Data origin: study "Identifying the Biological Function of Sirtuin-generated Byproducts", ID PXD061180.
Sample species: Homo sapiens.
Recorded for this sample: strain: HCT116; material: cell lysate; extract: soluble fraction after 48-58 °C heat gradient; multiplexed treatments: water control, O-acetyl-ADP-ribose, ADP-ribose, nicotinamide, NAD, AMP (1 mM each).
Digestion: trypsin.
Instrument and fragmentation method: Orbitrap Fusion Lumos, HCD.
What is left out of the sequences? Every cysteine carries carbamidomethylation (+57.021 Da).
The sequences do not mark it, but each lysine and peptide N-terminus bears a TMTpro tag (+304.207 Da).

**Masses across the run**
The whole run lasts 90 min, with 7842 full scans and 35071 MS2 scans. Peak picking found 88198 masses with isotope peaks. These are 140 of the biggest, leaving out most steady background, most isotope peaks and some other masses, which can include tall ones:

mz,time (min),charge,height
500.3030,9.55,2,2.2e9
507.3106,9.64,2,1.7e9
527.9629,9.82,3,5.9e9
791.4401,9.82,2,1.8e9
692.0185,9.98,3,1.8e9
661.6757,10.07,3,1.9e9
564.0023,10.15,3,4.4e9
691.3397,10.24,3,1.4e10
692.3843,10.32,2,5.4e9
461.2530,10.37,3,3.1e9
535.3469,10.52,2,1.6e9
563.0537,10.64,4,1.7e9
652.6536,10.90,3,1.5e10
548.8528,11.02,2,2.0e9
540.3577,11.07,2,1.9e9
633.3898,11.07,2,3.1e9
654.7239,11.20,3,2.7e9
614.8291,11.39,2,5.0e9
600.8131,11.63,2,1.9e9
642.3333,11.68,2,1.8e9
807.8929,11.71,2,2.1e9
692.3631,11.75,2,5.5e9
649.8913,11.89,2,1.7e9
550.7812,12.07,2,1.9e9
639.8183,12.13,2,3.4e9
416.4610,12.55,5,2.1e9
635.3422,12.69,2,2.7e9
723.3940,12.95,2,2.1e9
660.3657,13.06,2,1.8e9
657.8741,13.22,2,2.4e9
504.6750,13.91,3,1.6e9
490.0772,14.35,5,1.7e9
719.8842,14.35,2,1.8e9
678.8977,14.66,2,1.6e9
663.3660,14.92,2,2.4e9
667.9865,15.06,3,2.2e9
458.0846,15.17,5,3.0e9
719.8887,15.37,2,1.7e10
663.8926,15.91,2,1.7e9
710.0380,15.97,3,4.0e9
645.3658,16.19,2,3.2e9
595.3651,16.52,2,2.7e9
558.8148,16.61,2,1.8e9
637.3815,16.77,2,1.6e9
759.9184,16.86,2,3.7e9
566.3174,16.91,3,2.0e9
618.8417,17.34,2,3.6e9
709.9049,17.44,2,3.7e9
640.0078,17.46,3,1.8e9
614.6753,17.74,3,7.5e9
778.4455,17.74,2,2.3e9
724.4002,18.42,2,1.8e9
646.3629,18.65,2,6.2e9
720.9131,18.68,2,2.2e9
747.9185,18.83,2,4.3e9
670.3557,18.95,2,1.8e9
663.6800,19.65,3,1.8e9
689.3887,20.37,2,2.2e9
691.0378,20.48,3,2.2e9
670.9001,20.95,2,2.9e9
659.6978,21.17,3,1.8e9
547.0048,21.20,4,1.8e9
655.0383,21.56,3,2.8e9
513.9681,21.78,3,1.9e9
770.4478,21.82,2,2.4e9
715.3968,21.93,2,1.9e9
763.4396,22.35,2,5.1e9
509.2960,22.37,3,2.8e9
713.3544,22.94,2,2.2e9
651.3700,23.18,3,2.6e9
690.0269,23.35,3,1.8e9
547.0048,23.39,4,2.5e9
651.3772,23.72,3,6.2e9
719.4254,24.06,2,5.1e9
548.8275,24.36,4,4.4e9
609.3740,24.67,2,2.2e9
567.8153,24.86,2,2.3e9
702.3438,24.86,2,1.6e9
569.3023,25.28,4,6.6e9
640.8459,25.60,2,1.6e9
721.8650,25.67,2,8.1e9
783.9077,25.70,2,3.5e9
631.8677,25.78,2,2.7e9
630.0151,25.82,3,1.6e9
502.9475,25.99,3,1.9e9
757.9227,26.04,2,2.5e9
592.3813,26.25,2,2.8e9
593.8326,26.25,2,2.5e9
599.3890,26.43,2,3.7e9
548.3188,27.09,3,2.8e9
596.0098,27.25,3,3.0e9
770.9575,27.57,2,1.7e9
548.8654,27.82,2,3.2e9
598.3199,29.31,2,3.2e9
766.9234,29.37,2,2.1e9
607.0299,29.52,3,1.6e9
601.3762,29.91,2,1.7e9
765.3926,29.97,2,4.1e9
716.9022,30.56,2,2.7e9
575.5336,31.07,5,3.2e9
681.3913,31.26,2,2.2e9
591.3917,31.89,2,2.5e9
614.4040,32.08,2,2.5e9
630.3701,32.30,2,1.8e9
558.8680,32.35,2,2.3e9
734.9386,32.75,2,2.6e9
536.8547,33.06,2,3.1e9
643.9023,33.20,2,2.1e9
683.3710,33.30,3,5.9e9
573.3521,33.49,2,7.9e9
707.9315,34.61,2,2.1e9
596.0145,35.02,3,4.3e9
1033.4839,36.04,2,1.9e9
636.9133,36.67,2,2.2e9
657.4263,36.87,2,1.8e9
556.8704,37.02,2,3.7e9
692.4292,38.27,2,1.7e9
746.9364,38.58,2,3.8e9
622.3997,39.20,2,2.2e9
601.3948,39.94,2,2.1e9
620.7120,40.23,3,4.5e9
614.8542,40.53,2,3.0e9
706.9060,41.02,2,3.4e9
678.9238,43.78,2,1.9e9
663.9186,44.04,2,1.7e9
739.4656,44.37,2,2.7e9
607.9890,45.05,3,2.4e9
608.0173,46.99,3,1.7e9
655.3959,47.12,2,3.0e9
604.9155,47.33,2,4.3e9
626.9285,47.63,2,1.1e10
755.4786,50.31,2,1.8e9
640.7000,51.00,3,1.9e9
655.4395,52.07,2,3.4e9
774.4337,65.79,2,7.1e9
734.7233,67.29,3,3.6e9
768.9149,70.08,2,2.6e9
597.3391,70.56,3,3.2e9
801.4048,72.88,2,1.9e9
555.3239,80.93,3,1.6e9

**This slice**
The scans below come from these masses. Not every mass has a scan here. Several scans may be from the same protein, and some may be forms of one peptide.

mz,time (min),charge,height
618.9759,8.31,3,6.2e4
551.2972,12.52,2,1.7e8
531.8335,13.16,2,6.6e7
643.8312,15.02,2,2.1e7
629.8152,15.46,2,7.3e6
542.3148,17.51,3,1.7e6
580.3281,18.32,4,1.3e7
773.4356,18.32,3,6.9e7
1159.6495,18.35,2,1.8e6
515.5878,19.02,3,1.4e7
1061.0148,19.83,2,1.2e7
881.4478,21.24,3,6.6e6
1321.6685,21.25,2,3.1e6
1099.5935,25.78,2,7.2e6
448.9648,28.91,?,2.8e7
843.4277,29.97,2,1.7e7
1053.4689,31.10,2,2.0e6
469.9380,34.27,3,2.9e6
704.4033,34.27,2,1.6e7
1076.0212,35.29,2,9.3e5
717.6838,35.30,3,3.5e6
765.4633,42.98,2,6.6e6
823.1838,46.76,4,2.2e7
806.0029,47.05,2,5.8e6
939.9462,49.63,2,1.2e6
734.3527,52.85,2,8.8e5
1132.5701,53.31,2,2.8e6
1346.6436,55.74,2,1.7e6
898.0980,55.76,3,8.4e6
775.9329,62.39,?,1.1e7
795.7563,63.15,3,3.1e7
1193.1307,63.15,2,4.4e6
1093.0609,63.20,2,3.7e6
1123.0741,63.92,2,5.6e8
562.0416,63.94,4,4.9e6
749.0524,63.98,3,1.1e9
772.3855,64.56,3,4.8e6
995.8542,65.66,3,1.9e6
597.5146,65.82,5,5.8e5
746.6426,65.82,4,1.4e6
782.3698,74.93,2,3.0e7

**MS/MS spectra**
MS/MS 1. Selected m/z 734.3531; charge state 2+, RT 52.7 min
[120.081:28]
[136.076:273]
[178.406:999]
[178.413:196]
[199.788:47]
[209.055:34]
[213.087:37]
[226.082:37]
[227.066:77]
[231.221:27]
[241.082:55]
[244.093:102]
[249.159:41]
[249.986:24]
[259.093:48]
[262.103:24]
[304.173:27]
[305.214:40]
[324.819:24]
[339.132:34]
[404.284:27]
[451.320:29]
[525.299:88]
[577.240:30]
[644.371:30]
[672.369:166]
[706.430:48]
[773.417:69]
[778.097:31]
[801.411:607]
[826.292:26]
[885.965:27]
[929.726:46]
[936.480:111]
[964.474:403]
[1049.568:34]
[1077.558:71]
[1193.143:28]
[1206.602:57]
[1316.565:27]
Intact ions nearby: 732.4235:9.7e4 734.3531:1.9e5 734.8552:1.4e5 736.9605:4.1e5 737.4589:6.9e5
Best match: GYFEYIEEN, probability 99%
Protein: Heterogeneous nuclear ribonucleoprotein U (HNRNPU, Q00839)
Peak identities: {"immonium F": 120.081, "immonium Y": 136.076, "int EE-H2O": 241.082, "y2-H2O": 244.093, "int EE": 259.093, "y2": 262.103, "intact tag": 305.214, "b2": 525.299, "a3": 644.371, "b3": 672.369, "a4": 773.417, "b4": 801.411, "a5": 936.480, "b5": 964.474, "a6": 1049.568, "b6": 1077.558, "b7": 1206.602}

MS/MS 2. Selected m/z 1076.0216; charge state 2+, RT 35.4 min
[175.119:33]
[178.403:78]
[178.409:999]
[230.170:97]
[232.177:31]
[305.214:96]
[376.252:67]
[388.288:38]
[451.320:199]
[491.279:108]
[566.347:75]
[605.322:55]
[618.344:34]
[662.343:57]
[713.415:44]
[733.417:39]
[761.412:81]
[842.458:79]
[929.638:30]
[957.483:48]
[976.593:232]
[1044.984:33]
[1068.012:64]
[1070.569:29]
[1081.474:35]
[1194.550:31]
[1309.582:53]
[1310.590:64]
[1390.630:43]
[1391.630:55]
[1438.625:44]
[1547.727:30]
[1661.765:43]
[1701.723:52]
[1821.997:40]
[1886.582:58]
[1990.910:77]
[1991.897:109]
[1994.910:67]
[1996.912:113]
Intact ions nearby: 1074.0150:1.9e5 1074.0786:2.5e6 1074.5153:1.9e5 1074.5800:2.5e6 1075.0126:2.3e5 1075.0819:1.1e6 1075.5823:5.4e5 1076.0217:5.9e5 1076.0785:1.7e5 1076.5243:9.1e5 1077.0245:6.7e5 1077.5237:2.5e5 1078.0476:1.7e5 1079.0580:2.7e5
Best match: ADNGVCCIDEFDK, probability 99%
Protein: DNA replication licensing factor MCM6 (MCM6, Q14566)
Peak identities: {"intact tag": 305.214, "b1": 376.252, "y1": 451.320, "b2": 491.279, "y2": 566.347, "b3": 605.322, "b4": 662.343, "y3": 713.415, "a5": 733.417, "b5": 761.412, "y4": 842.458, "y5": 957.483, "y6": 1070.569, "b7": 1081.474, "b8": 1194.550, "b9": 1309.582, "b9+i": 1310.590, "y8": 1390.630, "y8+i": 1391.630, "b10": 1438.625}

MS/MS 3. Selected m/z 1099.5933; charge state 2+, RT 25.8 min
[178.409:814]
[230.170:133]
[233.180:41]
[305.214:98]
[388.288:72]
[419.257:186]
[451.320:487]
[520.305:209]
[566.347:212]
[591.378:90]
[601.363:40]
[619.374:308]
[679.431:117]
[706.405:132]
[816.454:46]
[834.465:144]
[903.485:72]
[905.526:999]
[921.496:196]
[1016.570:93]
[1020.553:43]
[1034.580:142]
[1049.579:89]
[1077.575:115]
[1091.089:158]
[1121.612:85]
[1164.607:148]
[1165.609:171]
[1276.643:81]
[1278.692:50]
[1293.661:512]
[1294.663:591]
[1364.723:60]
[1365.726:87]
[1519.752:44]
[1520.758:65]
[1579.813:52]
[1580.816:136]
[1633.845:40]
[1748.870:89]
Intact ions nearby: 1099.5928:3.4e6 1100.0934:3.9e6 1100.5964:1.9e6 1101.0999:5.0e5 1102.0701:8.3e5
Best match: NTVSQSISGDPEIDK, probability 99%
Protein: Eukaryotic translation initiation factor 2A (EIF2A, Q9BY44)
Peak identities: {"intact tag": 305.214, "b1": 419.257, "y1": 451.320, "b2": 520.305, "y2": 566.347, "a3": 591.378, "b3-H2O": 601.363, "b3": 619.374, "y3": 679.431, "b4": 706.405, "b5-H2O": 816.454, "b5": 834.465, "b6-H2O": 903.485, "y5": 905.526, "b6": 921.496, "b7-H2O": 1016.570, "y6": 1020.553, "b7": 1034.580, "y7": 1077.575, "prec-NH3^2": 1091.089, "b8": 1121.612, "y8": 1164.607, "y8+i": 1165.609, "b10-NH3": 1276.643, "b10": 1293.661, "b10+i": 1294.663, "y10": 1364.723, "y10+i": 1365.726, "b12": 1519.752, "b12+i": 1520.758, "y12": 1579.813}

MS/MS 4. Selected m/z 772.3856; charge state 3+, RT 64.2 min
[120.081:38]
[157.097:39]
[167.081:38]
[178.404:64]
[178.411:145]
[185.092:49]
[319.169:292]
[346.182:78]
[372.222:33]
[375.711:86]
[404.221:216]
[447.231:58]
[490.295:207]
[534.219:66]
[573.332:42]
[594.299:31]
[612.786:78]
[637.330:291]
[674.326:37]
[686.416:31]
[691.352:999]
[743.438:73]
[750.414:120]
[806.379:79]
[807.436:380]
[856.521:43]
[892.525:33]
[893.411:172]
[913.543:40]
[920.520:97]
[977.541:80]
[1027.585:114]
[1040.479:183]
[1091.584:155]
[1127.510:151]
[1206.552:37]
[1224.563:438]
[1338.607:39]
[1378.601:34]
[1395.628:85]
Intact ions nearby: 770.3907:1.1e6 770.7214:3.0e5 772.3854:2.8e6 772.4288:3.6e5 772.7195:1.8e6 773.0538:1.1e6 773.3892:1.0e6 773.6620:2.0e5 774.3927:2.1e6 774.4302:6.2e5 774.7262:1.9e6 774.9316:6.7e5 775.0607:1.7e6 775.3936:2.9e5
Best match: GQM[Oxidation]LGLGNPSFSDPFTGGGR, probability 99%
Protein: Phospholipase A-2-activating protein (PLAA, Q9Y263)
Peak identities: {"immonium F": 120.081, "int PS-CO": 157.097, "int PS-H2O": 167.081, "int PS": 185.092, "y4": 346.182, "y5": 447.231, "b2": 490.295, "int PSFSD": 534.219, "b3-CH4SO": 573.332, "y6": 594.299, "y12^2": 612.786, "b3": 637.330, "y7-NH3": 674.326, "b4-CH4SO": 686.416, "y7": 691.352, "b5-CH4SO": 743.438, "b4": 750.414, "y8": 806.379, "b5": 807.436, "b6-CH4SO": 856.521, "a6": 892.525, "y9": 893.411, "b7-CH4SO": 913.543, "b6": 920.520, "b7": 977.541, "b8-CH4SO": 1027.585, "y10": 1040.479, "b8": 1091.584, "y11": 1127.510, "y12-H2O": 1206.552, "y12": 1224.563, "y13": 1338.607, "y14-NH3": 1378.601, "y14": 1395.628}

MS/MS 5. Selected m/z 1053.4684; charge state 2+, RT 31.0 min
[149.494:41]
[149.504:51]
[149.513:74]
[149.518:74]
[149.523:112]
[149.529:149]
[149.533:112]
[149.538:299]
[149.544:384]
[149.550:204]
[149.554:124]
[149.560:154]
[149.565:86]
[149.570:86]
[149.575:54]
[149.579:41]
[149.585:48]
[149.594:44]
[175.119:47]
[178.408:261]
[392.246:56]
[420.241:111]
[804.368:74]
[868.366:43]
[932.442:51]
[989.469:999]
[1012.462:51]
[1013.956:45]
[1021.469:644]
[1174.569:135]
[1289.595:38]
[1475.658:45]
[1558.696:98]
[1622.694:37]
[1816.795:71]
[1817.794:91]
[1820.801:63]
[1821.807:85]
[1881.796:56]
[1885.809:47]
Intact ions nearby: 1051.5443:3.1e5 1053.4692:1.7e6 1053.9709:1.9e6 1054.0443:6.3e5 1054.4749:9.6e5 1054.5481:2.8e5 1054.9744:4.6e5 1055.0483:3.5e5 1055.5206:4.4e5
Best match: DM[Oxidation]GEDLECLCQIM[Oxidation]R, probability 60%; or none of these, probability 40%
Protein: Eukaryotic translation initiation factor 4 gamma 2 (EIF4G2, P78344), if the peptide is right
Peak identities: {"y1": 175.119, "a1": 392.246, "b1": 420.241, "b5-CH4SO": 804.368, "b5": 868.366, "y7-CH4SO": 932.442, "prec-CH4SO^2": 1021.469, "y9-CH4SO": 1174.569, "y10-CH4SO": 1289.595, "y12-CH4SO": 1475.658, "y13-CH4SO": 1622.694}

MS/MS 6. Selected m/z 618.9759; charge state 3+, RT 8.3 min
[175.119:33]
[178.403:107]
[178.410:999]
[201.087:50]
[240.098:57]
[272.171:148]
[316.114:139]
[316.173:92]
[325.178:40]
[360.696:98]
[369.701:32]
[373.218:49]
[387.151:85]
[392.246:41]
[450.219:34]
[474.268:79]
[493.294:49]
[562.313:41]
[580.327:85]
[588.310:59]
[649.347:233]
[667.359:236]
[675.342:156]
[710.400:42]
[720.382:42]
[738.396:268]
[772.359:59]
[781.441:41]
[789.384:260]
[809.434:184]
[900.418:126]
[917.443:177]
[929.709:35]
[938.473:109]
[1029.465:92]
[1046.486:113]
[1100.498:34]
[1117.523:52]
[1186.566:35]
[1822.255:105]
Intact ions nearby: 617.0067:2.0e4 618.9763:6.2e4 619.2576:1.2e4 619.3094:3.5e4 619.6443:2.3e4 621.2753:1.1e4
Best match: STSSAAEQNSNTTPR, probability 99%
Protein: Activating transcription factor 7-interacting protein 1 (ATF7IP, Q6VMQ6)
Peak identities: {"y1": 175.119, "int AE": 201.087, "y2": 272.171, "y3": 373.218, "b1": 392.246, "y8-H2O^2": 450.219, "y4": 474.268, "b2": 493.294, "b3-H2O": 562.313, "b3": 580.327, "y5": 588.310, "b4-H2O": 649.347, "b4": 667.359, "y6": 675.342, "a5": 710.400, "b5-H2O": 720.382, "b5": 738.396, "y7-NH3": 772.359, "a6": 781.441, "y7": 789.384, "b6": 809.434, "y8-NH3": 900.418, "y8": 917.443, "b7": 938.473, "y9-NH3": 1029.465, "y9": 1046.486, "y10-NH3": 1100.498, "y10": 1117.523}

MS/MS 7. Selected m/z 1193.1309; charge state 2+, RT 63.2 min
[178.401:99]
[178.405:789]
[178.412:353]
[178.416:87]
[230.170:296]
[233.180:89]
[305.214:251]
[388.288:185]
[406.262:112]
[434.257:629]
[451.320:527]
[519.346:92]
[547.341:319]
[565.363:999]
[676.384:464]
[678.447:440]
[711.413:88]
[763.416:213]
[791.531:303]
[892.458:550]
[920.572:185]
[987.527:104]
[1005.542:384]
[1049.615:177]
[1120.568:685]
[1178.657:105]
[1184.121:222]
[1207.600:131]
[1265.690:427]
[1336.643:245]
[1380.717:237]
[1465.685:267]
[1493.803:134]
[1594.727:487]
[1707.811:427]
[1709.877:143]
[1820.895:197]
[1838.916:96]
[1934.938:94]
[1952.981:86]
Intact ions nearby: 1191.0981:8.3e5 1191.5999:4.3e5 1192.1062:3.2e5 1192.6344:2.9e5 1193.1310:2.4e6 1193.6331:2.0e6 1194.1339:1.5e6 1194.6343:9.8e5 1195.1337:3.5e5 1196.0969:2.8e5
Best match: EIESEIDSEEELINK, probability 99%
Protein: DNA replication licensing factor MCM6 (MCM6, Q14566)
Peak identities: {"intact tag": 305.214, "a1": 406.262, "b1": 434.257, "y1": 451.320, "a2": 519.346, "b2": 547.341, "y2": 565.363, "b3": 676.384, "y3": 678.447, "b4": 763.416, "y4": 791.531, "b5": 892.458, "y5": 920.572, "b6-H2O": 987.527, "b6": 1005.542, "y6": 1049.615, "b7": 1120.568, "y7": 1178.657, "prec-H2O^2": 1184.121, "b8": 1207.600, "y8": 1265.690, "b9": 1336.643, "y9": 1380.717, "b10": 1465.685, "y10": 1493.803, "b11": 1594.727, "b12": 1707.811, "y12": 1709.877, "b13": 1820.895, "y13": 1838.916, "b14": 1934.938}

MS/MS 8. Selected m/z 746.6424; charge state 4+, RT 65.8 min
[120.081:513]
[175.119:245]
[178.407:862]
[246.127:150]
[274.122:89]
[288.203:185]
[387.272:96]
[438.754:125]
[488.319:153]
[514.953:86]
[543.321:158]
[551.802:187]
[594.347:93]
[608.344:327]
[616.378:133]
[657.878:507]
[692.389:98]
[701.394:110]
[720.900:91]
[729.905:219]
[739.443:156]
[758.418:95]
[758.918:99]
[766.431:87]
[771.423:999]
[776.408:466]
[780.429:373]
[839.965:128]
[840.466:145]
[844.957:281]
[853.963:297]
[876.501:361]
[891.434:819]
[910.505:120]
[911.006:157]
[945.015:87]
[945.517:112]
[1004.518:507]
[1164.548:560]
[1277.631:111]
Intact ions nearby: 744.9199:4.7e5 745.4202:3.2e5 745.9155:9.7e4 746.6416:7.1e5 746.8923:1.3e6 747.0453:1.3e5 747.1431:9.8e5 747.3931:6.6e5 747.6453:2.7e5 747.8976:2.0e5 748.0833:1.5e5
Best match: THPVHPELVSGTFLCLDCQTVIR, probability 99%
Protein: DNA replication licensing factor MCM6 (MCM6, Q14566)
Peak identities: {"immonium F": 120.081, "y1": 175.119, "int LC-CO": 246.127, "int LC": 274.122, "y2": 288.203, "y3": 387.272, "b5^2": 438.754, "y4": 488.319, "b2": 543.321, "b7^2": 551.802, "b8^2": 608.344, "y5": 616.378, "b9^2": 657.878, "b10-H2O^2": 692.389, "b10^2": 701.394, "b11-H2O^2": 720.900, "b11^2": 729.905, "b4": 739.443, "b12-H2O^2": 771.423, "y6": 776.408, "b12^2": 780.429, "b13-H2O^2": 844.957, "b13^2": 853.963, "b5": 876.501, "y7": 891.434, "b14^2": 910.505, "b14^2+i": 911.006, "y8": 1004.518, "y9": 1164.548, "y10": 1277.631}

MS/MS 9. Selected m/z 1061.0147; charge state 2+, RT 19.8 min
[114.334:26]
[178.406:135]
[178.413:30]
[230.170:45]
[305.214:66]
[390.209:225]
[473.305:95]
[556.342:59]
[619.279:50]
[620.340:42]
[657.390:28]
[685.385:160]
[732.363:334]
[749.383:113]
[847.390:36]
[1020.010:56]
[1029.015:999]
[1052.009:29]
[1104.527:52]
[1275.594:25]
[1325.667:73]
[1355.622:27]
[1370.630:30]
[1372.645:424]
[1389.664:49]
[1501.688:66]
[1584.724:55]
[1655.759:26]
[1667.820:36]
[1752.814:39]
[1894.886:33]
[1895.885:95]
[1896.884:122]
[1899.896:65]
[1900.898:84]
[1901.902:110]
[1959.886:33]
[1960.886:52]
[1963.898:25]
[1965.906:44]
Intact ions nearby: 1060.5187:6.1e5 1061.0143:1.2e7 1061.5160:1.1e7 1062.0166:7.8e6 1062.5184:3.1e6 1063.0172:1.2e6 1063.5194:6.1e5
Best match: PAM[Oxidation]EPGNGSLDLGGDSAGR, probability 99%
Protein: Heterogeneous nuclear ribonucleoprotein U (HNRNPU, Q00839)
Peak identities: {"intact tag": 305.214, "y4": 390.209, "b2": 473.305, "b3-CH4SO": 556.342, "y7": 619.279, "b3": 620.340, "b4-CH4SO": 685.385, "y8": 732.363, "b4": 749.383, "y9": 847.390, "prec-CH4SO^2": 1029.015, "prec-H2O^2": 1052.009, "y12": 1104.527, "y14": 1275.594, "b11-CH4SO": 1325.667, "y15-NH3": 1355.622, "y15": 1372.645, "b11": 1389.664, "y16": 1501.688, "y17-CH4SO": 1584.724, "y18-CH4SO": 1655.759, "b15-CH4SO": 1667.820}

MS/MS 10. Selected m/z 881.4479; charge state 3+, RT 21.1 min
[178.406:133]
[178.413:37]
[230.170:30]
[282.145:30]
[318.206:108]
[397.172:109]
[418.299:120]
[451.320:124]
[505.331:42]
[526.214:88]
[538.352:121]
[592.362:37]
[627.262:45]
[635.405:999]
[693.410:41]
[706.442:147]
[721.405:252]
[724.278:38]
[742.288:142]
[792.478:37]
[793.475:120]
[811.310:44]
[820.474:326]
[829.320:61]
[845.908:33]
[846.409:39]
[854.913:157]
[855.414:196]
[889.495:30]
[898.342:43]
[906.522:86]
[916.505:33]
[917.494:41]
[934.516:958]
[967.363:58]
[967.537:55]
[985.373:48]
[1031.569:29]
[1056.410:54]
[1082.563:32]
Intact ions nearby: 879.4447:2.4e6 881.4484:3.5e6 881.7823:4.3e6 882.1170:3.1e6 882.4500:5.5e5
Best match: ISSEVNPPSDETDSSSAPSK, probability 99%
Protein: Eukaryotic translation initiation factor 4 gamma 2 (EIF4G2, P78344)
Peak identities: {"int PPS": 282.145, "y3^2": 318.206, "int PPSD": 397.172, "b1": 418.299, "y1": 451.320, "b2": 505.331, "int PPSDE": 526.214, "y2": 538.352, "b3": 592.362, "int PPSDET": 627.262, "y3": 635.405, "a4": 693.410, "y4": 706.442, "b4": 721.405, "a5": 792.478, "y5": 793.475, "b5": 820.474, "y14-H2O^2": 845.908, "y14-H2O^2+i": 846.409, "y14^2": 854.913, "y14^2+i": 855.414, "a6": 906.522, "b6-H2O": 916.505, "b6-NH3": 917.494, "b6": 934.516, "y7": 967.537, "b7": 1031.569, "y8": 1082.563}

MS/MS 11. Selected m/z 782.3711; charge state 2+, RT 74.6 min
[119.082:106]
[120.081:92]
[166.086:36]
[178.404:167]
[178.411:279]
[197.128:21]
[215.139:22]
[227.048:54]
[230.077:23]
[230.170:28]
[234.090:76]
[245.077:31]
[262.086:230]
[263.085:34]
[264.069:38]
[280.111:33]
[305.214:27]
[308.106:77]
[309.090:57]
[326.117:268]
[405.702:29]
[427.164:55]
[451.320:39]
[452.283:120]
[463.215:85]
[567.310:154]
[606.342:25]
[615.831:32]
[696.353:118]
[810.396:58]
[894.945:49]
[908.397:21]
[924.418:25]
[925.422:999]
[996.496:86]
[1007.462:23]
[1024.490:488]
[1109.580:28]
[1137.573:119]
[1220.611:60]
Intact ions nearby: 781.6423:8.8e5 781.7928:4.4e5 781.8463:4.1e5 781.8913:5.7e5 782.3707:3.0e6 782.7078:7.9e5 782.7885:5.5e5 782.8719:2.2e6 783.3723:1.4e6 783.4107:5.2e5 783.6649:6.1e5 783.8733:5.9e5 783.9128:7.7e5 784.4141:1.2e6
Best match: FDENDVITCF, probability 99%
Protein: Heterogeneous nuclear ribonucleoprotein U (HNRNPU, Q00839)
Peak identities: {"immonium F": 120.081, "y1": 166.086, "int IT-H2O": 197.128, "int IT": 215.139, "int ND": 230.077, "int TC-CO": 234.090, "int DE": 245.077, "int TC": 262.086, "intact tag": 305.214, "y2-H2O": 308.106, "y2": 326.117, "y3": 427.164, "b1": 452.283, "b2": 567.310, "b3": 696.353, "b4": 810.396, "b5-NH3": 908.397, "b5": 925.422, "a6": 996.496, "b6-NH3": 1007.462, "b6": 1024.490, "a7": 1109.580, "b7": 1137.573, "b8-H2O": 1220.611}

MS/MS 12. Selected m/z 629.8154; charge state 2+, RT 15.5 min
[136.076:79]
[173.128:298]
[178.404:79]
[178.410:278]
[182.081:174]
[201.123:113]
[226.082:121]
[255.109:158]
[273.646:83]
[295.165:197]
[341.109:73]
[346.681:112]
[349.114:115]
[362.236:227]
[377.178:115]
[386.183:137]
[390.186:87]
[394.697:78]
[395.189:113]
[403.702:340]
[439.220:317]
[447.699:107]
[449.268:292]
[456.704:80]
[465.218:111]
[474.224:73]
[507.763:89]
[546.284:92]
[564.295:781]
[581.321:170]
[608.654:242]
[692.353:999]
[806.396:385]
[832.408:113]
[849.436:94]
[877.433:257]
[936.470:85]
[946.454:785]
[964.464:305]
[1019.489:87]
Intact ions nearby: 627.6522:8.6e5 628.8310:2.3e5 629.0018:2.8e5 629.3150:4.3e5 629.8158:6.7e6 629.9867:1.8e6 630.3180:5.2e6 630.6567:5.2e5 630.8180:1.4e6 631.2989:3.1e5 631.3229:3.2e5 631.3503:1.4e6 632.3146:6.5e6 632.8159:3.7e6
Best match: GSDQNASLY, probability 99%
Protein: ATPase WRNIP1 (WRNIP1, Q96S55)
Peak identities: {"immonium Y": 136.076, "int SL-CO": 173.128, "y1": 182.081, "int SL": 201.123, "y2": 295.165, "b1": 362.236, "b2": 449.268, "b3-H2O": 546.284, "b3": 564.295, "b4": 692.353, "b5": 806.396, "a6": 849.436, "b6": 877.433, "a7": 936.470, "b7-H2O": 946.454, "b7": 964.464}

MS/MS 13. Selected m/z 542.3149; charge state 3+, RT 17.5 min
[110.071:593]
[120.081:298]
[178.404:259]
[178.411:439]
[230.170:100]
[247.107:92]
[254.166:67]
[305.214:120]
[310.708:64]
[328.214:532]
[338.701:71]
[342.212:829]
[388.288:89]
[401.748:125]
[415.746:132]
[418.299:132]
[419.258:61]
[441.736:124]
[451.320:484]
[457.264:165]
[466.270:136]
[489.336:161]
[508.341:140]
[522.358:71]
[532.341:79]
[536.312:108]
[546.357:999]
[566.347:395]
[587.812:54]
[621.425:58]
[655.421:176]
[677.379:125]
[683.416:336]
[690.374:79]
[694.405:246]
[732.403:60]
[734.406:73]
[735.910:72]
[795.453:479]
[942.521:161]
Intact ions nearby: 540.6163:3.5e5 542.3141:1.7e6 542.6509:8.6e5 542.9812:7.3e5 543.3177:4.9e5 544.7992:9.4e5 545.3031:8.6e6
Best match: LAGHFTQDK, probability 99%
Protein: Peroxisomal targeting signal 1 receptor (PEX5, P50542)
Peak identities: {"immonium H": 110.071, "immonium F": 120.081, "intact tag": 305.214, "y3-H2O^2": 338.701, "b4^2": 342.212, "b5^2": 415.746, "b1": 418.299, "y1": 451.320, "b6-H2O^2": 457.264, "b6^2": 466.270, "b2": 489.336, "prec-H2O^3": 536.312, "b3": 546.357, "y2": 566.347, "b8^2": 587.812, "a4": 655.421, "y3-NH3": 677.379, "b4": 683.416, "y3": 694.405, "y4": 795.453, "y5": 942.521}

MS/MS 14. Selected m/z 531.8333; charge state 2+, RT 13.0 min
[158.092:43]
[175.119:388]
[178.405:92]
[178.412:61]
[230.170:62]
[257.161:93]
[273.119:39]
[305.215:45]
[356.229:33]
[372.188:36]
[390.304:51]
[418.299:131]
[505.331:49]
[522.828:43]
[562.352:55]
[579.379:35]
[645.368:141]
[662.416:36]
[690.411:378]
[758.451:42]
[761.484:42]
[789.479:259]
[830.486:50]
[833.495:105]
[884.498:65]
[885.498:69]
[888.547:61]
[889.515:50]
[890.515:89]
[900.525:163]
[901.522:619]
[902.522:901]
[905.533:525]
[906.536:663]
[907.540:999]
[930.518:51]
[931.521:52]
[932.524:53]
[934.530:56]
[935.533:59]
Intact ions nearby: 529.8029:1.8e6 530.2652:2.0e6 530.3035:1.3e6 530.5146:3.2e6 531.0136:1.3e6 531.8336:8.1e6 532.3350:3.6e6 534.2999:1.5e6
Best match: ISGQVVR, probability 99%
Protein: DNA replication licensing factor MCM6 (MCM6, Q14566)
Peak identities: {"y1-NH3": 158.092, "y1": 175.119, "y2-NH3": 257.161, "int SGQ": 273.119, "intact tag": 305.215, "y3-NH3": 356.229, "int SGQV": 372.188, "a1": 390.304, "b1": 418.299, "b2": 505.331, "prec-H2O^2": 522.828, "b3": 562.352, "y6": 645.368, "a4": 662.416, "b4": 690.411, "a5": 761.484, "b5": 789.479, "b6": 888.547}

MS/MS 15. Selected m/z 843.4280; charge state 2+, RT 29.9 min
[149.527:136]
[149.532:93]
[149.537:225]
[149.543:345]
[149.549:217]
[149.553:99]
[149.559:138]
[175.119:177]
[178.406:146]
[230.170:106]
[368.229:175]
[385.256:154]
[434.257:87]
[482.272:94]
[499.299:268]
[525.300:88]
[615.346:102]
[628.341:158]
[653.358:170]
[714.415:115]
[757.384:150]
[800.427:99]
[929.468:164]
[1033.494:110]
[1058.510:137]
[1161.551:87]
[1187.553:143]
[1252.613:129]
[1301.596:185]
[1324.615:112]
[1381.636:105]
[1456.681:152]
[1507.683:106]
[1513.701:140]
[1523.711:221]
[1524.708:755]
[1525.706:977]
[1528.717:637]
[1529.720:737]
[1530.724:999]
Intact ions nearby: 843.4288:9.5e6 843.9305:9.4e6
Best match: GYQFEEENPLR, probability 99%
Protein: Peroxisomal targeting signal 1 receptor (PEX5, P50542)
Peak identities: {"y1": 175.119, "y3-NH3": 368.229, "y3": 385.256, "y4-NH3": 482.272, "y4": 499.299, "b2": 525.300, "y5": 628.341, "b3": 653.358, "y6": 757.384, "b4": 800.427, "b5": 929.468, "y8": 1033.494, "b6": 1058.510, "y9": 1161.551, "b7": 1187.553, "b8": 1301.596, "y10": 1324.615}

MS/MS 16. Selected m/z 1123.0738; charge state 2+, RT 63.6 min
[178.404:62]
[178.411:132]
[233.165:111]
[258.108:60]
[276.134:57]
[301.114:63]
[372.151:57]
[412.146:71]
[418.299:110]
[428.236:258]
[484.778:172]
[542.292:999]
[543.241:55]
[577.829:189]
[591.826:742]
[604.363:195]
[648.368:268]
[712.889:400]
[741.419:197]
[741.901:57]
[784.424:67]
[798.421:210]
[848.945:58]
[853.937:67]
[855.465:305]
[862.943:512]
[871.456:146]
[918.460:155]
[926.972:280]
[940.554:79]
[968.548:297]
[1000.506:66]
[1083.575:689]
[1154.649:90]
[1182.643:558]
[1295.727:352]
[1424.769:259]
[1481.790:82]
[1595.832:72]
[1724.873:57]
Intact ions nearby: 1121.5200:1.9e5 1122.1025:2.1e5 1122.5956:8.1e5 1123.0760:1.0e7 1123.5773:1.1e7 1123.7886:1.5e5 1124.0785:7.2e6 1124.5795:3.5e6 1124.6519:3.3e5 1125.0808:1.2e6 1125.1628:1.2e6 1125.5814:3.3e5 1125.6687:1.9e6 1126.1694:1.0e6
Best match: LGEHNIDVLEGNEQFIN, probability 99%
Protein: Trypsin (P00761, Sus scrofa), a common contaminant
Peak identities: {"int EQ": 258.108, "int QF": 276.134, "int EGN": 301.114, "int NEQ": 372.151, "b1": 418.299, "b8^2": 591.826, "b3": 604.363, "b9^2": 648.368, "b10^2": 712.889, "b4": 741.419, "b12^2": 798.421, "b13-H2O^2": 853.937, "b5": 855.465, "b13^2": 862.943, "b14-NH3^2": 918.460, "b14^2": 926.972, "a6": 940.554, "b6": 968.548, "b15^2": 1000.506, "b7": 1083.575, "a8": 1154.649, "b8": 1182.643, "b9": 1295.727, "b10": 1424.769, "b11": 1481.790, "b12": 1595.832, "b13": 1724.873}

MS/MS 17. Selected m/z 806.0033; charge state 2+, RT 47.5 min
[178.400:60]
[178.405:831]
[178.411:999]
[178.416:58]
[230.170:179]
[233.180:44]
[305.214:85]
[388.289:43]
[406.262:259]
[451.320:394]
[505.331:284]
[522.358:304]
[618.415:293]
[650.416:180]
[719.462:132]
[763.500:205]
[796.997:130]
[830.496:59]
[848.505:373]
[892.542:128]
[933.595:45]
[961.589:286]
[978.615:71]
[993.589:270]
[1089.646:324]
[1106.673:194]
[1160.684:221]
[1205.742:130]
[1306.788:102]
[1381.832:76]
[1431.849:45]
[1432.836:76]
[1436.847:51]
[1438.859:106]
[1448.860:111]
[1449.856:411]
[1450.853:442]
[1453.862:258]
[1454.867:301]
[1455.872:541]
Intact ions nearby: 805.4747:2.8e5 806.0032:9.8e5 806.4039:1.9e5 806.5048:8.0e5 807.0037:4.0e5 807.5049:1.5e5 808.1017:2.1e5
Best match: TVLTELQAK, probability 99%
Protein: Activating transcription factor 7-interacting protein 1 (ATF7IP, Q6VMQ6)
Peak identities: {"intact tag": 305.214, "b1": 406.262, "y1": 451.320, "b2": 505.331, "y2": 522.358, "b3": 618.415, "y3": 650.416, "b4": 719.462, "y4": 763.500, "prec-H2O^2": 796.997, "b5-H2O": 830.496, "b5": 848.505, "y5": 892.542, "a6": 933.595, "b6": 961.589, "y6": 993.589, "b7": 1089.646, "y7": 1106.673, "b8": 1160.684, "y8": 1205.742}

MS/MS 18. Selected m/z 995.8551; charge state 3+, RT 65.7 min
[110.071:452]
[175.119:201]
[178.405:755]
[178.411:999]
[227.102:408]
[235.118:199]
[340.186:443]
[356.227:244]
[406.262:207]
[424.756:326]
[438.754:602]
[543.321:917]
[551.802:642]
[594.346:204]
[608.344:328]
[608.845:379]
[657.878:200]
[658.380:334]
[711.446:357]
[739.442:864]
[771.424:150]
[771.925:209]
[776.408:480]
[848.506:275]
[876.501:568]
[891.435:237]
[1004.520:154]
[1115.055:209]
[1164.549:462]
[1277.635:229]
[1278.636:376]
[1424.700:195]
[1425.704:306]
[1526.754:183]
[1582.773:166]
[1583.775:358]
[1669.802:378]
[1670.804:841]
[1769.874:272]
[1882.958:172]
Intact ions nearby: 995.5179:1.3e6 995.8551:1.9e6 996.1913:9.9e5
Best match: THPVHPELVSGTFLCLDCQTVIR selected as M+2, probability 99%
Protein: DNA replication licensing factor MCM6 (MCM6, Q14566)
Peak identities: {"immonium H": 110.071, "y1": 175.119, "int PE": 227.102, "int HP": 235.118, "int PEL": 340.186, "b1": 406.262, "b5^2": 438.754, "b2": 543.321, "b7^2": 551.802, "b8^2": 608.344, "b8^2+i": 608.845, "b9^2": 657.878, "b9^2+i": 658.380, "a4": 711.446, "b4": 739.442, "b12-H2O^2": 771.424, "b12-H2O^2+i": 771.925, "y6": 776.408, "a5": 848.506, "b5": 876.501, "y7": 891.435, "y8": 1004.520, "y9": 1164.549, "y10": 1277.635, "y10+i": 1278.636, "y11": 1424.700, "y11+i": 1425.704, "y13": 1582.773, "y13+i": 1583.775, "y14": 1669.802, "y14+i": 1670.804}

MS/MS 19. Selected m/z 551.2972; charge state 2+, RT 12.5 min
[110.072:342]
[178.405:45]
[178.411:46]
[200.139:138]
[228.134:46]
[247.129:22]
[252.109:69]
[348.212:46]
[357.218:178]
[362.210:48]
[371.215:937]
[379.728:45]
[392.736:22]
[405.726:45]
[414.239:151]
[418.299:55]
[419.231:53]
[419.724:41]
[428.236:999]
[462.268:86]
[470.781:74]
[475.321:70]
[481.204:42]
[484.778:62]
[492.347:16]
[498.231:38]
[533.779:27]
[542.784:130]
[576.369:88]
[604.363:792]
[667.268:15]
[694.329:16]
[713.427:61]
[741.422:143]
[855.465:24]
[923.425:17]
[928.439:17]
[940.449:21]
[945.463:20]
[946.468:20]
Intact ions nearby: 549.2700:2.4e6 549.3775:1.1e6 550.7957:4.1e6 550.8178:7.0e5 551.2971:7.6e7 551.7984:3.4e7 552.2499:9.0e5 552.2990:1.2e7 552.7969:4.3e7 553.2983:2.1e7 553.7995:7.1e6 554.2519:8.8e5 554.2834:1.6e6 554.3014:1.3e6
Against scan 16, this peptide measures about 1143.55 Da lighter. Shared peaks include scan 16's b1, b3, b4 and b5.
Best match: LGEHNID, probability 98%
Protein: Trypsin (P00761, Sus scrofa), a common contaminant
Peak identities: {"immonium H": 110.072, "int NI-CO": 200.139, "int NI": 228.134, "y2": 247.129, "int HN": 252.109, "b4-H2O^2": 362.210, "b4^2": 371.215, "b1": 418.299, "b5-H2O^2": 419.231, "b5-NH3^2": 419.724, "b5^2": 428.236, "b2": 475.321, "y4-NH3": 481.204, "b6^2": 484.778, "y4": 498.231, "prec-NH3^2": 542.784, "a3": 576.369, "b3": 604.363, "y6-NH3": 667.268, "a4": 713.427, "b4": 741.422, "b5": 855.465}

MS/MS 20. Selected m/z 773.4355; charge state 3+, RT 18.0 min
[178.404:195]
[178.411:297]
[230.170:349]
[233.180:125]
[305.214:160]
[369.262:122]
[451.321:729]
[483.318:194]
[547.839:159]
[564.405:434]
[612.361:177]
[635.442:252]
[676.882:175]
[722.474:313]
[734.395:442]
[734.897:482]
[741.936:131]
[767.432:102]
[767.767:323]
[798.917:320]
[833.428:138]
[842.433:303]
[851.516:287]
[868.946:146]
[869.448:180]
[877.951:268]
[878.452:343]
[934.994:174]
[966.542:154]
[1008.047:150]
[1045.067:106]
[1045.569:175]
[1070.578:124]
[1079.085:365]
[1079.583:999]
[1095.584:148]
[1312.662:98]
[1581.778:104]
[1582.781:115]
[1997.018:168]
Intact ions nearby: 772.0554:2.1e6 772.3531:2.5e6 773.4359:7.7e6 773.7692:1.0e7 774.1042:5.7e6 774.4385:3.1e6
Best match: KVEEEEDESALK, probability 99%
Protein: DNA replication licensing factor MCM6 (MCM6, Q14566)
Peak identities: {"intact tag": 305.214, "b1^2": 369.262, "y1": 451.321, "b3^2": 483.318, "b4^2": 547.839, "y2": 564.405, "b5^2": 612.361, "y3": 635.442, "b6^2": 676.882, "y4": 722.474, "b7^2": 734.395, "b7^2+i": 734.897, "prec-H2O^3": 767.432, "prec-NH3^3": 767.767, "b8^2": 798.917, "b9-H2O^2": 833.428, "b9^2": 842.433, "y5": 851.516, "b10-H2O^2": 868.946, "b10-H2O^2+i": 869.448, "b10^2": 877.951, "b10^2+i": 878.452, "y6": 966.542, "y7": 1095.584, "y11": 1581.778, "y11+i": 1582.781}

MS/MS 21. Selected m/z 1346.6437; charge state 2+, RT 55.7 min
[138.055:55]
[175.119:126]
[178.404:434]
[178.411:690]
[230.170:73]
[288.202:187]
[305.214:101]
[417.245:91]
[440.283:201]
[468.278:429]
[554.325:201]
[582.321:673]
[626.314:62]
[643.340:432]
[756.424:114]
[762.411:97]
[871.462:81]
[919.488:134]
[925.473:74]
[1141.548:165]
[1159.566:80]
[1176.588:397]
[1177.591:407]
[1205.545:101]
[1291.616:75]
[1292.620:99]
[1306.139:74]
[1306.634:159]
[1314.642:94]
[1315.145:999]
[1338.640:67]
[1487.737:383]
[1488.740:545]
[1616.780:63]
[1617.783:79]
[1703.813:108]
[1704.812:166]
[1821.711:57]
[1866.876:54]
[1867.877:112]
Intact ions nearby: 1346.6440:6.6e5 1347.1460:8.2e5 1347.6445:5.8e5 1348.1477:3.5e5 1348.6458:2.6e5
Best match: YNPM[Oxidation]YSEPVDQEYLPEELR, probability 99%
Protein: ATPase WRNIP1 (WRNIP1, Q96S55)
Peak identities: {"y1": 175.119, "y2": 288.202, "intact tag": 305.214, "y3": 417.245, "a1": 440.283, "b1": 468.278, "a2": 554.325, "b2": 582.321, "y5-NH3": 626.314, "y5": 643.340, "y6": 756.424, "b4-CH4SO": 762.411, "y7": 919.488, "b5-CH4SO": 925.473, "b7-CH4SO": 1141.548, "y9-NH3": 1159.566, "y9": 1176.588, "y9+i": 1177.591, "b7": 1205.545, "y10": 1291.616, "y10+i": 1292.620, "prec-CH4SO^2": 1314.642, "y12": 1487.737, "y12+i": 1488.740, "y13": 1616.780, "y13+i": 1617.783, "y14": 1703.813, "y14+i": 1704.812, "y15": 1866.876, "y15+i": 1867.877}

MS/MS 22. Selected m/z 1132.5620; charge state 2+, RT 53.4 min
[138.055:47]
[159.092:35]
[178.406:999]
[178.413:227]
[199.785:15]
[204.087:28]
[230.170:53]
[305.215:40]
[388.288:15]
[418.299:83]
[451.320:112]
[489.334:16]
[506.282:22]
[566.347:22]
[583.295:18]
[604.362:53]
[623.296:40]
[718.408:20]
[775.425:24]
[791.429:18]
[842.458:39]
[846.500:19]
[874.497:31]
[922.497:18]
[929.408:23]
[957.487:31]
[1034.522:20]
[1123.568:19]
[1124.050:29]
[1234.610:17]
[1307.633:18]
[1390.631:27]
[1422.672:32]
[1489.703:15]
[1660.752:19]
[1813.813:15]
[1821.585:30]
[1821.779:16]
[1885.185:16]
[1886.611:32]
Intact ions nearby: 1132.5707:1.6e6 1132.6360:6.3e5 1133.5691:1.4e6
Against scan 2, the neutral mass is about 113.08 Da heavier. Recurring here: scan 2's y1, y2, y4, y5 and y8. Moved by the same mass: that scan's b1 to 489.334 (b2 here), b2 to 604.362 (b3 here), b3 to 718.408 (b4 here), b4 to 775.425 (b5 here), b5 to 874.497 (b6 here).
Best match: LADNGVCCIDEFDK, probability 99%
Protein: DNA replication licensing factor MCM6 (MCM6, Q14566)
Peak identities: {"intact tag": 305.215, "b1": 418.299, "y1": 451.320, "b2": 489.334, "y2": 566.347, "b3": 604.362, "b4": 718.408, "b5": 775.425, "y4": 842.458, "a6": 846.500, "b6": 874.497, "y5": 957.487, "b7": 1034.522, "prec-H2O^2": 1123.568, "prec-NH3^2": 1124.050, "b9": 1307.633, "y8": 1390.631, "b10": 1422.672, "y9": 1489.703, "y11": 1660.752, "b13": 1813.813}

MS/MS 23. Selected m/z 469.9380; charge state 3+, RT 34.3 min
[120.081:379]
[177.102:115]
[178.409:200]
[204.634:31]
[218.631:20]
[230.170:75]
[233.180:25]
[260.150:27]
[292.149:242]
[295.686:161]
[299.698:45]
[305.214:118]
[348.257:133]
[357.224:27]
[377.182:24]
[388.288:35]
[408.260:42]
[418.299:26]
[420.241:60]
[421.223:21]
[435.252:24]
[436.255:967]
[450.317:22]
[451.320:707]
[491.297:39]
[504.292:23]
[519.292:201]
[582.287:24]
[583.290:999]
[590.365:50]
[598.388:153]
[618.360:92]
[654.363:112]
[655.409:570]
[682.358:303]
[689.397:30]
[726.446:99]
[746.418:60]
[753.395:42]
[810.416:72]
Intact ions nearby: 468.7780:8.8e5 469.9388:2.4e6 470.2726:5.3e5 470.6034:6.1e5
Best match: MM[Oxidation]VAGFK, probability 99%
Protein: Heterogeneous nuclear ribonucleoprotein U (HNRNPU, Q00839)
Peak identities: {"immonium F": 120.081, "y2^2": 299.698, "intact tag": 305.214, "a1": 408.260, "b1": 436.255, "y1": 451.320, "b2-CH4SO": 519.292, "b2": 583.290, "y2": 598.388, "b3-CH4SO": 618.360, "a3": 654.363, "y3": 655.409, "b3": 682.358, "b4-CH4SO": 689.397, "y4": 726.446, "b5-CH4SO": 746.418, "b4": 753.395, "b5": 810.416}

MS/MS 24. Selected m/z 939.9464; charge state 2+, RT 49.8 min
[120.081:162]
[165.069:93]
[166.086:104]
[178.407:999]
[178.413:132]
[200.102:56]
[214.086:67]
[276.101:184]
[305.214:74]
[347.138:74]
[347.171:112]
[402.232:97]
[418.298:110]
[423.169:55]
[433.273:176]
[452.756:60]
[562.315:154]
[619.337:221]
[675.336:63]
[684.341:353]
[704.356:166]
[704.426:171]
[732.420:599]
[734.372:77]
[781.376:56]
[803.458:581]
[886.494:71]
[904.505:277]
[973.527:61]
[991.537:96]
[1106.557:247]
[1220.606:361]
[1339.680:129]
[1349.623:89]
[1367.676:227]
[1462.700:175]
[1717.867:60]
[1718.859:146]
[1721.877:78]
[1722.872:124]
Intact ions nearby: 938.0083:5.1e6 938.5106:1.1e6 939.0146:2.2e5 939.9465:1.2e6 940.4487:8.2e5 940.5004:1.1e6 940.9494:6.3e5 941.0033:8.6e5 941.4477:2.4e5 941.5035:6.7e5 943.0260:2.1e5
Best match: QEGIATSDNFM[Oxidation]QAF, probability 99%
Protein: Eukaryotic translation initiation factor 4 gamma 2 (EIF4G2, P78344)
Peak identities: {"immonium F": 120.081, "y1": 166.086, "int QA": 200.102, "int M[Oxidation]Q": 276.101, "intact tag": 305.214, "int M[Oxidation]QA": 347.138, "y3-H2O": 347.171, "int FM[Oxidation]Q": 423.169, "b1": 433.273, "b2": 562.315, "b3": 619.337, "a4": 704.426, "b4": 732.420, "b5": 803.458, "b6-H2O": 886.494, "b6": 904.505, "b7-H2O": 973.527, "b7": 991.537, "b8": 1106.557, "b9": 1220.606, "a10": 1339.680, "b10": 1367.676}

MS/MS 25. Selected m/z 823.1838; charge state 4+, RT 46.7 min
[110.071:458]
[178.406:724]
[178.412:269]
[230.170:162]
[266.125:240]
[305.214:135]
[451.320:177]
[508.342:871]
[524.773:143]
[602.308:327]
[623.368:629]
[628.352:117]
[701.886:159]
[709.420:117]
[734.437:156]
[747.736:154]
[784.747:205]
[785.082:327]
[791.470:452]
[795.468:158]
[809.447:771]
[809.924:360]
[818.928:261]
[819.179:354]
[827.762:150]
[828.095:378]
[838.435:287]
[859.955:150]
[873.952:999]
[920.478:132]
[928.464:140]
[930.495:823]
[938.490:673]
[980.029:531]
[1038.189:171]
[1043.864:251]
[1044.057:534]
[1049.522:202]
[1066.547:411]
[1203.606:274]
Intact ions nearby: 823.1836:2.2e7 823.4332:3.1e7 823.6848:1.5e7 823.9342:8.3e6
Best match: unknown

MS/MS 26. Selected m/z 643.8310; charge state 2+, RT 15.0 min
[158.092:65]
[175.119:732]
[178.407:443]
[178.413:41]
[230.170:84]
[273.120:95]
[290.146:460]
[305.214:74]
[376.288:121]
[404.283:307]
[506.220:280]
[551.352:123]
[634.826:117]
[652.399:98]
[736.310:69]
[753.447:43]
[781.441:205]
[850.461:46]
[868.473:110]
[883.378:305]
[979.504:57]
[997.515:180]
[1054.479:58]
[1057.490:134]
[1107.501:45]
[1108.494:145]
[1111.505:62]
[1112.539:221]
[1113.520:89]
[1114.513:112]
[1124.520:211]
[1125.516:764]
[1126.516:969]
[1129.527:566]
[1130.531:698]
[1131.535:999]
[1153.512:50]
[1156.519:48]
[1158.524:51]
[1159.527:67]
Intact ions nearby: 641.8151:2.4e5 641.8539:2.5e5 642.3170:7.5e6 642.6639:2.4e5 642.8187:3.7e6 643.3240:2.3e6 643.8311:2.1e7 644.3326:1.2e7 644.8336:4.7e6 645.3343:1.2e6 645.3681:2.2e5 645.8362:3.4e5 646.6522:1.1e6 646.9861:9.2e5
Best match: VFTESEDR, probability 99%
Protein: Phospholipase A-2-activating protein (PLAA, Q9Y263)
Peak identities: {"y1-NH3": 158.092, "y1": 175.119, "y2-NH3": 273.120, "y2": 290.146, "intact tag": 305.214, "a1": 376.288, "b1": 404.283, "y4": 506.220, "b2": 551.352, "prec-H2O^2": 634.826, "b3": 652.399, "y6": 736.310, "a4": 753.447, "b4": 781.441, "b5-H2O": 850.461, "b5": 868.473, "y7": 883.378, "b6-H2O": 979.504, "b6": 997.515, "b7": 1112.539}

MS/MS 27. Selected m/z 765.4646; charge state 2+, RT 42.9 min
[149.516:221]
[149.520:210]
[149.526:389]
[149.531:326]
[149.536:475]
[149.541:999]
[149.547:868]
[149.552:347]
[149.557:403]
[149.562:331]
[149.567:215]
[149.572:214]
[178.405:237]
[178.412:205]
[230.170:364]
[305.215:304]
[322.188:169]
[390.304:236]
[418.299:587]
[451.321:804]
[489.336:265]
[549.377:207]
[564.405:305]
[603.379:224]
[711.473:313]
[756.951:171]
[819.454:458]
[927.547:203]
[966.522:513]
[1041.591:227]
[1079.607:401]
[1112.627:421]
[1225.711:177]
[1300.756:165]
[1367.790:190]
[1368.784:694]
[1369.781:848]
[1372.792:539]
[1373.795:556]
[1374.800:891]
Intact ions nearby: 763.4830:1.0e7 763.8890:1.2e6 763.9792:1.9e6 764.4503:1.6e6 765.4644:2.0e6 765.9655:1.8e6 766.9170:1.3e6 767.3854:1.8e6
Best match: LANSEFLK, probability 99%
Protein: Peroxisomal targeting signal 1 receptor (PEX5, P50542)
Peak identities: {"intact tag": 305.215, "a1": 390.304, "b1": 418.299, "y1": 451.321, "b2": 489.336, "y2": 564.405, "b3": 603.379, "y3": 711.473, "prec-NH3^2": 756.951, "b5": 819.454, "y5": 927.547, "b6": 966.522, "y6": 1041.591, "b7": 1079.607, "y7": 1112.627}

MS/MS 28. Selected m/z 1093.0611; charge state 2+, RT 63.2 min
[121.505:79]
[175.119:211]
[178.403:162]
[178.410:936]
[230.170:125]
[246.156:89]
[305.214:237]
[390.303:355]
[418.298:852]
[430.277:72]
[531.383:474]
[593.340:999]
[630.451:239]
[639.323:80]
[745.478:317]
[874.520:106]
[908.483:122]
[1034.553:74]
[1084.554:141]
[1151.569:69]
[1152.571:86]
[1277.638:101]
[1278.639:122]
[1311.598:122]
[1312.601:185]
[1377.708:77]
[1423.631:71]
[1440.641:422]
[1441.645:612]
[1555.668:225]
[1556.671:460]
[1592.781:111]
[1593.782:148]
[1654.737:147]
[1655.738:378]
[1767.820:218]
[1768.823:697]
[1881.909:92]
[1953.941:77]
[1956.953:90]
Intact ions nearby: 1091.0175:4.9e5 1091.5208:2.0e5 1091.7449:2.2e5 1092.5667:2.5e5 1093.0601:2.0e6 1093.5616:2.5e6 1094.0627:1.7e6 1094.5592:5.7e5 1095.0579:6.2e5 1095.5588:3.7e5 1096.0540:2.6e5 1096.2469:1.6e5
Best match: ILVDECNEVTDYAIAR, probability 99%
Protein: DNA replication licensing factor MCM6 (MCM6, Q14566)
Peak identities: {"y1": 175.119, "y2": 246.156, "intact tag": 305.214, "a1": 390.303, "b1": 418.298, "y4": 430.277, "b2": 531.383, "y5": 593.340, "b3": 630.451, "b4": 745.478, "b5": 874.520, "y8": 908.483, "b6": 1034.553, "prec-NH3^2": 1084.554, "y10": 1151.569, "y10+i": 1152.571, "b8": 1277.638, "b8+i": 1278.639, "y11": 1311.598, "y11+i": 1312.601, "y12": 1440.641, "y12+i": 1441.645, "y13": 1555.668, "b11": 1592.781, "b11+i": 1593.782, "y14": 1654.737, "y15": 1767.820}

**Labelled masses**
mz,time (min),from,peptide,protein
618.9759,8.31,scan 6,STSSAAEQNSNTTPR,ATF7IP
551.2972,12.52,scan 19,LGEHNID,"Trypsin (P00761) of Sus scrofa, a contaminant"
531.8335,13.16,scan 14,ISGQVVR,MCM6
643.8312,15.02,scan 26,VFTESEDR,PLAA
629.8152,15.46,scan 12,GSDQNASLY,WRNIP1
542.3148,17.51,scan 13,LAGHFTQDK,PEX5
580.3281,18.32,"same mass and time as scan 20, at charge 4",KVEEEEDESALK,MCM6
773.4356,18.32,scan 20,KVEEEEDESALK,MCM6
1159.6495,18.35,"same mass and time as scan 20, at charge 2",KVEEEEDESALK,MCM6
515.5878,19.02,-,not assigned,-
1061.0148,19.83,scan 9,PAM[Oxidation]EPGNGSLDLGGDSAGR,HNRNPU
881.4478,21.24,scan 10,ISSEVNPPSDETDSSSAPSK,EIF4G2
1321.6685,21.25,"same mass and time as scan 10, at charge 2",ISSEVNPPSDETDSSSAPSK,EIF4G2
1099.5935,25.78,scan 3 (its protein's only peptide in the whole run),NTVSQSISGDPEIDK,EIF2A (rests on one peptide)
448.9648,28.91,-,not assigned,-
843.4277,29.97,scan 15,GYQFEEENPLR,PEX5
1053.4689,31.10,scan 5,DM[Oxidation]GEDLECLCQIM[Oxidation]R (uncertain),"EIF4G2, if the peptide is right"
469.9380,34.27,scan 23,MM[Oxidation]VAGFK,HNRNPU
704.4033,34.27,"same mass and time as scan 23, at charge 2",MM[Oxidation]VAGFK,HNRNPU
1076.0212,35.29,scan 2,ADNGVCCIDEFDK,MCM6
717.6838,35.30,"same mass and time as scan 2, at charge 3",ADNGVCCIDEFDK,MCM6
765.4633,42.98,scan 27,LANSEFLK,PEX5
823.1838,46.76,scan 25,not assigned,-
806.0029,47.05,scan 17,TVLTELQAK,ATF7IP
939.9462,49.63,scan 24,QEGIATSDNFM[Oxidation]QAF,EIF4G2
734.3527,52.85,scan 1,GYFEYIEEN,HNRNPU
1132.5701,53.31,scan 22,LADNGVCCIDEFDK,MCM6
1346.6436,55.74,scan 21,YNPM[Oxidation]YSEPVDQEYLPEELR,WRNIP1
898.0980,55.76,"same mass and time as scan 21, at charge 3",YNPM[Oxidation]YSEPVDQEYLPEELR,WRNIP1
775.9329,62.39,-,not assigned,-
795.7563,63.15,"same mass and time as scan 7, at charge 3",EIESEIDSEEELINK,MCM6
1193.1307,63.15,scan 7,EIESEIDSEEELINK,MCM6
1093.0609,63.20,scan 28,ILVDECNEVTDYAIAR,MCM6
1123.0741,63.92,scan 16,LGEHNIDVLEGNEQFIN,"Trypsin (P00761) of Sus scrofa, a contaminant"
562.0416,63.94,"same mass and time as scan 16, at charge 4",LGEHNIDVLEGNEQFIN,"Trypsin (P00761) of Sus scrofa, a contaminant"
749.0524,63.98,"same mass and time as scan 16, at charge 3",LGEHNIDVLEGNEQFIN,"Trypsin (P00761) of Sus scrofa, a contaminant"
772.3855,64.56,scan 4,GQM[Oxidation]LGLGNPSFSDPFTGGGR,PLAA
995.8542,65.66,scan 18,THPVHPELVSGTFLCLDCQTVIR selected as M+2,MCM6
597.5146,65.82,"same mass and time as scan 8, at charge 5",THPVHPELVSGTFLCLDCQTVIR,MCM6
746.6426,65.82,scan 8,THPVHPELVSGTFLCLDCQTVIR,MCM6
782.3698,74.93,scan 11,FDENDVITCF,HNRNPU

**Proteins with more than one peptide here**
- Scans 1, 9, 11 and 23: 4 peptides of Heterogeneous nuclear ribonucleoprotein U (HNRNPU, Q00839). These scans cover residues 51-69, 256-264, 400-409 and 537-543 of its 825 residues.
- Scans 2, 7, 8, 14, 18, 20, 22 and 28: 7 peptides of DNA replication licensing factor MCM6 (MCM6, Q14566). These scans cover residues 137-166, 451-464, 535-550, 733-744 and 755-769 of its 821 residues.
- Scans 4 and 26: 2 peptides of Phospholipase A-2-activating protein (PLAA, Q9Y263). These scans cover residues 296-303 and 457-476 of its 795 residues.
- Scans 6 and 17: 2 peptides of Activating transcription factor 7-interacting protein 1 (ATF7IP, Q6VMQ6). These scans cover residues 637-645 and 917-931 of its 1270 residues.
- Scans 10 and 24: 2 peptides of Eukaryotic translation initiation factor 4 gamma 2 (EIF4G2, P78344). These scans cover residues 609-622 and 780-799 of its 907 residues. Scan 5 may belong here too.
- Scans 12 and 21: 2 peptides of ATPase WRNIP1 (WRNIP1, Q96S55). These scans cover residues 512-520 and 637-655 of its 665 residues.
- Scans 13, 15 and 27: 3 peptides of Peroxisomal targeting signal 1 receptor (PEX5, P50542). These scans cover residues 20-28, 210-217 and 323-333 of its 639 residues.
- Scans 16 and 19: 2 peptides of Trypsin (P00761, Sus scrofa), a common contaminant. These scans cover residues 58-74 of its 231 residues.